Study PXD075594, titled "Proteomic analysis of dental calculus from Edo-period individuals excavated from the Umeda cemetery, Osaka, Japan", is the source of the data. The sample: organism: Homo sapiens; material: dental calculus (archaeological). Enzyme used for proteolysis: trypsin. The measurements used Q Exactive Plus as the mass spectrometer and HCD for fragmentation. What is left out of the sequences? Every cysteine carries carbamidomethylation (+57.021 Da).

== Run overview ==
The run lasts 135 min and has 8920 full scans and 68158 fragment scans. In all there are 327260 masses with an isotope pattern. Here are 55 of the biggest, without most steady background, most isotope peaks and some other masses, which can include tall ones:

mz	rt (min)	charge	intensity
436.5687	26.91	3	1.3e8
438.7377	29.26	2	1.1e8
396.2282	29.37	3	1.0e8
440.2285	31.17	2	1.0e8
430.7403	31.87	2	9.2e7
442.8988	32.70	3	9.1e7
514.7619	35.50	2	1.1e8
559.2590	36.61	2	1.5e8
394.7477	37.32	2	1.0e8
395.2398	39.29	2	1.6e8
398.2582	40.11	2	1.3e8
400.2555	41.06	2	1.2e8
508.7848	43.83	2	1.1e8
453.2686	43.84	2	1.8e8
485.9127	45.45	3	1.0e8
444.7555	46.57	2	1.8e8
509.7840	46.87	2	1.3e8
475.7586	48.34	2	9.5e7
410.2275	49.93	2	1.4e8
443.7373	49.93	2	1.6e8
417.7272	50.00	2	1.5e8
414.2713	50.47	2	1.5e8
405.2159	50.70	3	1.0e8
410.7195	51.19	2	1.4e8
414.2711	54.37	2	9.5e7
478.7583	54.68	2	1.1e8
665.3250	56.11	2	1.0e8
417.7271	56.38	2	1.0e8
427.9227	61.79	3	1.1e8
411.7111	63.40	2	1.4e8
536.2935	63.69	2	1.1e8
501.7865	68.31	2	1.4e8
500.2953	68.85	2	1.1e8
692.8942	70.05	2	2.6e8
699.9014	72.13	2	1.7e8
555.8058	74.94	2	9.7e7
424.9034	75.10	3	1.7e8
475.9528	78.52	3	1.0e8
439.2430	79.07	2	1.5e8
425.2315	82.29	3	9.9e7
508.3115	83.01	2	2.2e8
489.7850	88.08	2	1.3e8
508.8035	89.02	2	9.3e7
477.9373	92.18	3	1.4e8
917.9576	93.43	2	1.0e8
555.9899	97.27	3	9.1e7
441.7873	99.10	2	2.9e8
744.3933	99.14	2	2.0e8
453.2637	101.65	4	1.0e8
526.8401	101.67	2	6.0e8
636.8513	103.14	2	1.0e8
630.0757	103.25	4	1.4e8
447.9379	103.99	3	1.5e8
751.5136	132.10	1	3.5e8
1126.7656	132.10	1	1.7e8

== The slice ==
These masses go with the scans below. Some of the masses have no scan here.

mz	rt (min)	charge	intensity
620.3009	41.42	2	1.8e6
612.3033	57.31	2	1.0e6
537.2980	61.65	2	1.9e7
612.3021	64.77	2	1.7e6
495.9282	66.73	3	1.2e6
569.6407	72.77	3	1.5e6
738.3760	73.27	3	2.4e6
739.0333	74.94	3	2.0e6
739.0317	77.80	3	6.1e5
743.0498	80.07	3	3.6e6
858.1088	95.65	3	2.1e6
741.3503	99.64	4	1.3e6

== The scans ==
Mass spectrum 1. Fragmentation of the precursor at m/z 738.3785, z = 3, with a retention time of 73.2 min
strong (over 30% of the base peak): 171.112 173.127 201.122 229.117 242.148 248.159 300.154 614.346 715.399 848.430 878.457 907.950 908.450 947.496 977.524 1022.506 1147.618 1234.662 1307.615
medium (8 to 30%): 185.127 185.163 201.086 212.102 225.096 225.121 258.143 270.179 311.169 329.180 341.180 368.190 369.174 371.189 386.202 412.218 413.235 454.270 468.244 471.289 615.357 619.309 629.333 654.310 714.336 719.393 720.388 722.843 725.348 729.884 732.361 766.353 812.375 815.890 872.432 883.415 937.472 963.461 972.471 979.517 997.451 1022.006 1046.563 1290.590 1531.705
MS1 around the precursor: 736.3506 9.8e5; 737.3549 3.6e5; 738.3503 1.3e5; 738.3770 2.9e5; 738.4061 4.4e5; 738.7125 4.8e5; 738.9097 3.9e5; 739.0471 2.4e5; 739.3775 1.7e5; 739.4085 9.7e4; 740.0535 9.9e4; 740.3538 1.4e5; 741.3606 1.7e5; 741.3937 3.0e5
Possible identities:
1. AVVEALVSHPNVNASYNAETK - high
Peak assignments:
| m/z | ion |
|---|---|
| 248.16 | y2 +TK |
| 725.35 | y6 |
| 812.38 | y7 +S |
| 883.42 | y8 +A |
| 997.45 | y9 +N |
| 1307.62 | y12 +PNV |
| 654.31 | y12++ |
| 722.84 | y13++ +H |
| 1531.71 | y14 +S |
| 766.35 | y14++ |
| 815.89 | y15++ +V |
| 872.43 | y16++ +L |
| 907.95 | y17++ +A |
| 972.47 | y18++ +E |
| 1022.01 | y19++ +V |
| 171.11 | b2 +AV |
| 270.18 | b3 +V |
| 1290.59 | y12-NH3 |
| 963.46 | y18-H2O++ |
| 300.15 | internal VEA |
| 311.17 | internal PNV |
| 413.24 | internal VEAL |
| 908.45 | y17++ isotope |
| 1022.51 | y19++ isotope |

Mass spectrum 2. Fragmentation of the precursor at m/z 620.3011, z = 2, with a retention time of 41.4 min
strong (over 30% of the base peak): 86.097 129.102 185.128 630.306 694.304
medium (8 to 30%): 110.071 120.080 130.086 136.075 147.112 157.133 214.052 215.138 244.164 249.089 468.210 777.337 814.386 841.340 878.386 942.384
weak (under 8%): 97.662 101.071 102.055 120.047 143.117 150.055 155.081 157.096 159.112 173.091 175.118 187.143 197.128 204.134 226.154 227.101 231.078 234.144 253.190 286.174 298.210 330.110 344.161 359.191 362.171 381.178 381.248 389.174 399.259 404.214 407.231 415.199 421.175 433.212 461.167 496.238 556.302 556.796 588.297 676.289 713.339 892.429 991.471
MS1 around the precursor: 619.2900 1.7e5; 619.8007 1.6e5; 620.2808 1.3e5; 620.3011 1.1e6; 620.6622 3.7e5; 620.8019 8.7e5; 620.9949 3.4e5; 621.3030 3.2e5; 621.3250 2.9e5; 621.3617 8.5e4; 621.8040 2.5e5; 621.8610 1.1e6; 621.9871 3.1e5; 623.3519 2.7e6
Possible identities:
1. LAITM(+15.99)PESM(+15.99)SK - high
Peak assignments:
| m/z | ion |
|---|---|
| 147.11 | y1 +K |
| 234.14 | y2 +S |
| 381.18 | y3 +M(+15.99) |
| 468.21 | y4 +S |
| 694.30 | y6 +PE |
| 841.34 | y7 +M(+15.99) |
| 421.18 | y7++ |
| 942.38 | y8 +T |
| 185.13 | b2 +LA |
| 298.21 | b3 +I |
| 399.26 | b4 +T |
| 129.10 | y1-H2O |
| 130.09 | y1-NH3 |
| 404.21 | y4-CH4SO |
| 630.31 | y6-CH4SO |
| 676.29 | y6-H2O |
| 777.34 | y7-CH4SO |
| 389.17 | y7-CH4SO++ |
| 878.39 | y8-CH4SO |
| 991.47 | y9-CH4SO |
| 381.25 | b4-H2O |
| 157.13 | a2 |
| 588.30 | precursor-CH4SO++ |
| 187.14 | internal IT-CO |
| 197.13 | internal IT-H2O |
| 215.14 | internal IT |
| 227.10 | internal PE |
| 231.08 | internal TM(+15.99)-H2O |
| 249.09 | internal TM(+15.99) |
| 286.17 | internal AIT |
| 344.16 | internal ITM(+15.99)-H2O |
| 362.17 | internal ITM(+15.99) |
| 433.21 | internal AITM(+15.99) |
| 461.17 | internal M(+15.99)PES |
| 86.10 | immonium L/I |
| 102.06 | immonium E |

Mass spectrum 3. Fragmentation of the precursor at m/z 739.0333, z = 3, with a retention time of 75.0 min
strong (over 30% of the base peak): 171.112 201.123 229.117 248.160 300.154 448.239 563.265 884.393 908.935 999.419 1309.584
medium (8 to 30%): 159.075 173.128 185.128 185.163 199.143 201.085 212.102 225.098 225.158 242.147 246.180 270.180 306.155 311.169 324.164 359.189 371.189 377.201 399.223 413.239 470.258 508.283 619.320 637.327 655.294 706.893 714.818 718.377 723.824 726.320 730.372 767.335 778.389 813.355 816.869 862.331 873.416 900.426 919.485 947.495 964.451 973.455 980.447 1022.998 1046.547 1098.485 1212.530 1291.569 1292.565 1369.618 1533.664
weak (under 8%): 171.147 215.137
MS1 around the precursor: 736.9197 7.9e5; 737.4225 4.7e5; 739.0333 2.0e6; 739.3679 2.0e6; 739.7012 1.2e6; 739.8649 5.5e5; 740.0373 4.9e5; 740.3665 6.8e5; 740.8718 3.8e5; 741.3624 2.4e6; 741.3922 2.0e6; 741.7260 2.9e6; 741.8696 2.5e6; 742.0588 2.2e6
Relative to scan 1, this peptide measures about 1.96 Da heavier. The peaks in common include that scan's b2, b3 and y2. Shifted by that mass, divided by the ion's charge: that scan's y9 to 999.42, y12 to 1309.58, y12++ to 655.29, y13++ to 723.82, y14 to 1533.66.
Possible identities:
1. AVVEALVSHPNVN(+0.98)ASYN(+0.98)AETK - high
Peak assignments:
| m/z | ion |
|---|---|
| 248.16 | y2 +TK |
| 377.20 | y3 +E |
| 448.24 | y4 +A |
| 563.27 | y5 +N(+0.98) |
| 726.32 | y6 +Y |
| 813.36 | y7 +S |
| 884.39 | y8 +A |
| 999.42 | y9 +N(+0.98) |
| 1098.49 | y10 +V |
| 1212.53 | y11 +N |
| 1309.58 | y12 +P |
| 655.29 | y12++ |
| 723.82 | y13++ +H |
| 1533.66 | y14 +S |
| 767.34 | y14++ |
| 816.87 | y15++ +V |
| 873.42 | y16++ +L |
| 908.94 | y17++ +A |
| 973.46 | y18++ +E |
| 1023.00 | y19++ +V |
| 171.11 | b2 +AV |
| 270.18 | b3 +V |
| 399.22 | b4 +E |
| 470.26 | b5 +A |
| 359.19 | y3-H2O |
| 1291.57 | y12-H2O |
| 1292.57 | y12-NH3 |
| 714.82 | y13-H2O++ |
| 900.43 | y17-NH3++ |
| 964.45 | y18-H2O++ |
| 159.08 | internal AS |
| 171.15 | internal VV-CO |
| 185.13 | internal AL |
| 199.14 | internal VV |
| 201.09 | internal EA |
| 201.12 | internal VE-CO |
| 212.10 | internal PN |
| 225.10 | internal SH |
| 229.12 | internal VE |
| 300.15 | internal VEA |
| 306.16 | internal VSH-H2O |
| 311.17 | internal PNV |
| 324.16 | internal VSH |
| 413.24 | internal VEAL |

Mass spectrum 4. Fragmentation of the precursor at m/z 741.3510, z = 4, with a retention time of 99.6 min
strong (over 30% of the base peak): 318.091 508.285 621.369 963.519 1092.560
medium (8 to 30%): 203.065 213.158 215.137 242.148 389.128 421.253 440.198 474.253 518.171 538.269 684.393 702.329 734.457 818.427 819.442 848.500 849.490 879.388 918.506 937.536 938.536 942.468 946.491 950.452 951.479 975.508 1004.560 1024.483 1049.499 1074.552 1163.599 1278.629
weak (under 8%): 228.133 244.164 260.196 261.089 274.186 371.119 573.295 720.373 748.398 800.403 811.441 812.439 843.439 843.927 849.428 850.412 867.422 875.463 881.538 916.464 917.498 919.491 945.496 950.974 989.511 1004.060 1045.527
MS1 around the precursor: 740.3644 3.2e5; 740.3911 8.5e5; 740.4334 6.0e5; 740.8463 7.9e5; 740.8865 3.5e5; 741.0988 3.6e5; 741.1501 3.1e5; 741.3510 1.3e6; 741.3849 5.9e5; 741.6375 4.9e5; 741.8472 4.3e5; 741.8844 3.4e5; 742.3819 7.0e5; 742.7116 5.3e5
Possible identities: no reliable match

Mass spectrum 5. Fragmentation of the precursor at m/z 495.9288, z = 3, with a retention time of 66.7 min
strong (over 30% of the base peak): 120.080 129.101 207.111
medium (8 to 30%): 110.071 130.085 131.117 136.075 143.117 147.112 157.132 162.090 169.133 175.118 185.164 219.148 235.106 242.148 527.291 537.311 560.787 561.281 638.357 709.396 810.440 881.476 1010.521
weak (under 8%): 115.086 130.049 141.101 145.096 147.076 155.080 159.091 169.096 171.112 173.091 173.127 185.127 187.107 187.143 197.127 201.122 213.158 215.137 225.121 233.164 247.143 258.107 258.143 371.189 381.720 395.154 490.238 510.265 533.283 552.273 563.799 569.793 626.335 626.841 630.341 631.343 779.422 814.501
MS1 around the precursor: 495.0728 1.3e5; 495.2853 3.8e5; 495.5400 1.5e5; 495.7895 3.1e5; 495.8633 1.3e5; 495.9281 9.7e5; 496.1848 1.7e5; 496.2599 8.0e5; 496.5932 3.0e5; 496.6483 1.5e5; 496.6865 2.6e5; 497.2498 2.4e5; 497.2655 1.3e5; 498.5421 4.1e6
Possible identities:
1. SFLQEATATAYRK - high
Peak assignments:
| m/z | ion |
|---|---|
| 147.11 | y1 +K |
| 537.31 | y4 +AYR |
| 638.36 | y5 +T |
| 709.40 | y6 +A |
| 810.44 | y7 +T |
| 881.48 | y8 +A |
| 1010.52 | y9 +E |
| 569.79 | y10++ +Q |
| 626.34 | y11++ +L |
| 235.11 | b2 +SF |
| 129.10 | y1-H2O |
| 130.09 | y1-NH3 |
| 560.79 | y10-H2O++ |
| 561.28 | y10-NH3++ |
| 207.11 | a2 |
| 145.10 | internal AT-CO |
| 155.08 | internal AT-H2O |
| 173.09 | internal AT |
| 242.15 | internal LQ |
| 258.11 | internal QE |
| 371.19 | internal LQE |
| 120.08 | immonium F |
| 136.08 | immonium Y |
| 626.84 | y11++ isotope |

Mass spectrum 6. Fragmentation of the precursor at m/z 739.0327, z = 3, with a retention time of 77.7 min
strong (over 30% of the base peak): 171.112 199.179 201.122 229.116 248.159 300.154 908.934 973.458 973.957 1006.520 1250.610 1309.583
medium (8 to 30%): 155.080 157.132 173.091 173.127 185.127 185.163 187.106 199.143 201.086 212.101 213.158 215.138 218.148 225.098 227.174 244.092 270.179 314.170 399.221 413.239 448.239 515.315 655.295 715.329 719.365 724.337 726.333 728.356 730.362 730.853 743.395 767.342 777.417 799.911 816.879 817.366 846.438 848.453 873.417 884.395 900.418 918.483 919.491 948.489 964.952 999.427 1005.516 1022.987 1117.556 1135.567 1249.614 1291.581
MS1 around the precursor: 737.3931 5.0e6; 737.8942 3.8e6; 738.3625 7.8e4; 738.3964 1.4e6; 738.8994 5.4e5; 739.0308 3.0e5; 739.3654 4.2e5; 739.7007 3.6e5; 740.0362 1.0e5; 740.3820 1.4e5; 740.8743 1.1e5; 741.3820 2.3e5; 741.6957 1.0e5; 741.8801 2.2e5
Same precursor as scan 3, but 3 min later. Recurring here: scan 3's y12, y12++, y14++, y15++, y16++, y17++, y18++ and y19++.
Possible identities:
1. AVVEALVSHPNVN(+0.98)ASYN(+0.98)AETK - fairly high
Peak assignments:
| m/z | ion |
|---|---|
| 248.16 | y2 +TK |
| 448.24 | y4 +AE |
| 726.33 | y6 +YN(+0.98) |
| 884.40 | y8 +AS |
| 999.43 | y9 +N(+0.98) |
| 1309.58 | y12 +PNV |
| 655.30 | y12++ |
| 767.34 | y14++ +SH |
| 816.88 | y15++ +V |
| 873.42 | y16++ +L |
| 908.93 | y17++ +A |
| 973.46 | y18++ +E |
| 1022.99 | y19++ +V |
| 171.11 | b2 +AV |
| 270.18 | b3 +V |
| 399.22 | b4 +E |
| 1291.58 | y12-H2O |
| 900.42 | y17-NH3++ |
| 964.95 | y18-NH3++ |
| 300.15 | internal VEA |
| 314.17 | internal EAL |
| 413.24 | internal VEAL |
| 973.96 | y18++ isotope |

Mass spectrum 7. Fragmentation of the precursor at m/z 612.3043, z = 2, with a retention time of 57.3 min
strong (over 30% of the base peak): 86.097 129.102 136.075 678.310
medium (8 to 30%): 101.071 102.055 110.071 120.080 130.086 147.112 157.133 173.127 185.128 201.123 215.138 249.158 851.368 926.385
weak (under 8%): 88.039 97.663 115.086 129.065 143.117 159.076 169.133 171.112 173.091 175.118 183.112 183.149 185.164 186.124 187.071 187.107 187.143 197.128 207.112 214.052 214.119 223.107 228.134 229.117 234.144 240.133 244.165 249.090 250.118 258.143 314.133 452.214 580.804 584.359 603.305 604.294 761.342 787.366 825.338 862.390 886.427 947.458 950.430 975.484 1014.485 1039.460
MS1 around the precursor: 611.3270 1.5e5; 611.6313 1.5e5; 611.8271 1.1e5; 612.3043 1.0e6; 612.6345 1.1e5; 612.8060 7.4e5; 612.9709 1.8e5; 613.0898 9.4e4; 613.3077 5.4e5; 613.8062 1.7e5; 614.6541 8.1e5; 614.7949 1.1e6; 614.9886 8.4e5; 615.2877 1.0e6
Compared with scan 2, this peptide measures about 15.99 Da lighter. Shared peaks include that scan's b2, y1 and y2. Moved by the same mass: that scan's y4 to 452.21, y6 to 678.31, y7 to 825.34, y8 to 926.39.
Possible identities:
1. LAITM(+15.99)PESMSK - high
Peak assignments:
| m/z | ion |
|---|---|
| 147.11 | y1 +K |
| 234.14 | y2 +S |
| 452.21 | y4 +SM |
| 678.31 | y6 +PE |
| 825.34 | y7 +M(+15.99) |
| 926.39 | y8 +T |
| 1039.46 | y9 +I |
| 185.13 | b2 +LA |
| 129.10 | y1-H2O |
| 130.09 | y1-NH3 |
| 761.34 | y7-CH4SO |
| 862.39 | y8-CH4SO |
| 157.13 | a2 |
| 603.31 | precursor-H2O++ |
| 187.14 | internal IT-CO |
| 197.13 | internal IT-H2O |
| 215.14 | internal IT |
| 249.09 | internal TM(+15.99) |
| 314.13 | internal PES |
| 86.10 | immonium L/I |
| 102.06 | immonium E |

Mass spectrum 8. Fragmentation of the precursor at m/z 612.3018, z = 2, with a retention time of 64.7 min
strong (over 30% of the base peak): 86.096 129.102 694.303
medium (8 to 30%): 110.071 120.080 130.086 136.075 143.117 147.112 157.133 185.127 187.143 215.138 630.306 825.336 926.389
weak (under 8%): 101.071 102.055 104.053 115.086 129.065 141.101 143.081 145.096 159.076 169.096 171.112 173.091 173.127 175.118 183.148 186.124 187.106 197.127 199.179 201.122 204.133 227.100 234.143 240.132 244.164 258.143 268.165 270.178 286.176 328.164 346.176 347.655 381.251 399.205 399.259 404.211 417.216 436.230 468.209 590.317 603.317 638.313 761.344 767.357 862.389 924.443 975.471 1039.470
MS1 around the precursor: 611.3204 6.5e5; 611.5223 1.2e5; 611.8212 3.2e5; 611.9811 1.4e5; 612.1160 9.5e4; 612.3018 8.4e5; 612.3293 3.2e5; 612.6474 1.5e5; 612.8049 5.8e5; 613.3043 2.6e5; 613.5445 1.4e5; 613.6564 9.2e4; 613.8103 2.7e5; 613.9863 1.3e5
The same precursor as scan 7, but 7 min later. A modification may sit on another residue here, which would move the fragments between the two sites. Shared peaks include that scan's b2, y1, y2, y7, y8 and y9.
Possible identities:
1. LAITMPESM(+15.99)SK - high
Peak assignments:
| m/z | ion |
|---|---|
| 147.11 | y1 +K |
| 234.14 | y2 +S |
| 468.21 | y4 +SM(+15.99) |
| 694.30 | y6 +PE |
| 347.66 | y6++ |
| 825.34 | y7 +M |
| 926.39 | y8 +T |
| 1039.47 | y9 +I |
| 185.13 | b2 +LA |
| 399.26 | b4 +IT |
| 129.10 | y1-H2O |
| 130.09 | y1-NH3 |
| 404.21 | y4-CH4SO |
| 630.31 | y6-CH4SO |
| 761.34 | y7-CH4SO |
| 862.39 | y8-CH4SO |
| 975.47 | y9-CH4SO |
| 381.25 | b4-H2O |
| 157.13 | a2 |
| 187.14 | internal IT-CO |
| 197.13 | internal IT-H2O |
| 215.14 | internal IT |
| 227.10 | internal PE |
| 268.17 | internal AIT-H2O |
| 286.18 | internal AIT |
| 328.16 | internal ITM-H2O |
| 346.18 | internal ITM |
| 417.22 | internal AITM |
| 86.10 | immonium L/I |
| 102.06 | immonium E |
| 104.05 | immonium M |

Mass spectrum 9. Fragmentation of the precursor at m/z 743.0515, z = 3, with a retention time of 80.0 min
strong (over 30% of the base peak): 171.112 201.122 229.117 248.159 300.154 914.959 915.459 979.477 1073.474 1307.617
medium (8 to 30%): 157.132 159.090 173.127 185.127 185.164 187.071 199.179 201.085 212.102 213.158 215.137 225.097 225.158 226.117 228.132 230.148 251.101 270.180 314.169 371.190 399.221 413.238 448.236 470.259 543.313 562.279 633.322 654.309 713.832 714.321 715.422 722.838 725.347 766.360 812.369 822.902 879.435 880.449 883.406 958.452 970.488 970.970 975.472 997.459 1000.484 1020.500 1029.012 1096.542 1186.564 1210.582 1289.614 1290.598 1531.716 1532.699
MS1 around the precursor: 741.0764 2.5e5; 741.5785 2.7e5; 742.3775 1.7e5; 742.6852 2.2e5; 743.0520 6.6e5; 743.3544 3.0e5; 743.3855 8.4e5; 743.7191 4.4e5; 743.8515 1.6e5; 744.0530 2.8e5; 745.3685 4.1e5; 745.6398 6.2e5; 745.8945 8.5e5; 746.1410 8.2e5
Possible identities: unassigned

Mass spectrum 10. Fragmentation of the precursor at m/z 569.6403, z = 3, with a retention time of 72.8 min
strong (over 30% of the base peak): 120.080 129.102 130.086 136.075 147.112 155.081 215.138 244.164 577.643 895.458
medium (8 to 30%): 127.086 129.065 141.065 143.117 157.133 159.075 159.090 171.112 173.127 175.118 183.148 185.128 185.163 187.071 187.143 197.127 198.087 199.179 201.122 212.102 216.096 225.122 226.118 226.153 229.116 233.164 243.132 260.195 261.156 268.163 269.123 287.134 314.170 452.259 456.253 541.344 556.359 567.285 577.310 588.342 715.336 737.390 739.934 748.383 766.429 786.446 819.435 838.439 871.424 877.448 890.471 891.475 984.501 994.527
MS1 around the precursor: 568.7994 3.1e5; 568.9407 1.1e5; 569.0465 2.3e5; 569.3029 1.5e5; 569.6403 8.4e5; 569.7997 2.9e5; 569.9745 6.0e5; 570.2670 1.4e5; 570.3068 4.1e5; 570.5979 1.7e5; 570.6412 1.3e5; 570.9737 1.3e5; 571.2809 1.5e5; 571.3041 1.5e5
Possible identities:
1. ELAIGGTAVGTGLN(+0.98)AHPK - high
Peak assignments:
| m/z | ion |
|---|---|
| 147.11 | y1 +K |
| 244.16 | y2 +P |
| 452.26 | y4 +AH |
| 567.29 | y5 +N(+0.98) |
| 737.39 | y7 +GL |
| 838.44 | y8 +T |
| 895.46 | y9 +G |
| 994.53 | y10 +V |
| 243.13 | b2 +EL |
| 314.17 | b3 +A |
| 129.10 | y1-H2O |
| 130.09 | y1-NH3 |
| 226.15 | y2-H2O |
| 877.45 | y9-H2O |
| 225.12 | b2-H2O |
| 215.14 | a2 |
| 198.09 | internal GGT-H2O |
| 216.10 | internal GGT |
| 287.13 | internal GGTA |

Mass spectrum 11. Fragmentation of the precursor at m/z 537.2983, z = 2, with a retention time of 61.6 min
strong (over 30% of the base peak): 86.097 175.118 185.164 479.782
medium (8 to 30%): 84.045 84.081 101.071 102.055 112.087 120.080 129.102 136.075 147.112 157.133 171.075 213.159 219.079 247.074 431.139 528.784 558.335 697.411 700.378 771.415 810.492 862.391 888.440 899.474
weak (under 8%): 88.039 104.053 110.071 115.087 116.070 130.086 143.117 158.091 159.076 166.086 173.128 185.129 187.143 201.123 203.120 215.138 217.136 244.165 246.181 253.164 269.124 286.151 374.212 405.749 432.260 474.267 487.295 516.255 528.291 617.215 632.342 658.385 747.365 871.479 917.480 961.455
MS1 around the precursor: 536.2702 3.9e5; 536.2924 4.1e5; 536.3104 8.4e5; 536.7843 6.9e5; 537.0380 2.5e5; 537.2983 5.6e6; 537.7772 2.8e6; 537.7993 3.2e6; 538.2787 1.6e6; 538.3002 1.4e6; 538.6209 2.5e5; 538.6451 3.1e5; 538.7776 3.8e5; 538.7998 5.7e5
Possible identities:
1. DMLRALAQR - high
Peak assignments:
| m/z | ion |
|---|---|
| 175.12 | y1 +R |
| 374.21 | y3 +AQ |
| 487.30 | y4 +L |
| 558.34 | y5 +A |
| 479.78 | y8++ +MLR |
| 247.07 | b2 +DM |
| 516.26 | b4 +LR |
| 700.38 | b6 +AL |
| 771.42 | b7 +A |
| 899.47 | b8 +Q |
| 158.09 | y1-NH3 |
| 286.15 | y2-NH3 |
| 697.41 | y6-NH3 |
| 810.49 | y7-NH3 |
| 405.75 | y7-NH3++ |
| 88.04 | a1 |
| 219.08 | a2 |
| 871.48 | a8 |
| 528.29 | precursor-H2O++ |
| 528.78 | precursor-NH3++ |
| 157.13 | internal AL-CO |
| 185.13 | internal AL |
| 84.05 | immonium Q-NH3 |
| 86.10 | immonium L/I |
| 101.07 | immonium Q |
| 104.05 | immonium M |
| 112.09 | immonium R-NH3 |

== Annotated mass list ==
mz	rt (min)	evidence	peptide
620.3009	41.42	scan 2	LAITM(+15.99)PESM(+15.99)SK
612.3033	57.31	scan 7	LAITM(+15.99)PESMSK
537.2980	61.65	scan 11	DMLRALAQR
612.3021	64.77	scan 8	LAITMPESM(+15.99)SK
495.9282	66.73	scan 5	SFLQEATATAYRK
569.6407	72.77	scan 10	ELAIGGTAVGTGLN(+0.98)AHPK
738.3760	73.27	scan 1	AVVEALVSHPNVNASYNAETK
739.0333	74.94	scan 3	AVVEALVSHPNVN(+0.98)ASYN(+0.98)AETK
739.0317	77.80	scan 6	AVVEALVSHPNVN(+0.98)ASYN(+0.98)AETK
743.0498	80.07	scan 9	unlabelled
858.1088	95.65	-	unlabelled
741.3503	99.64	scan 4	unlabelled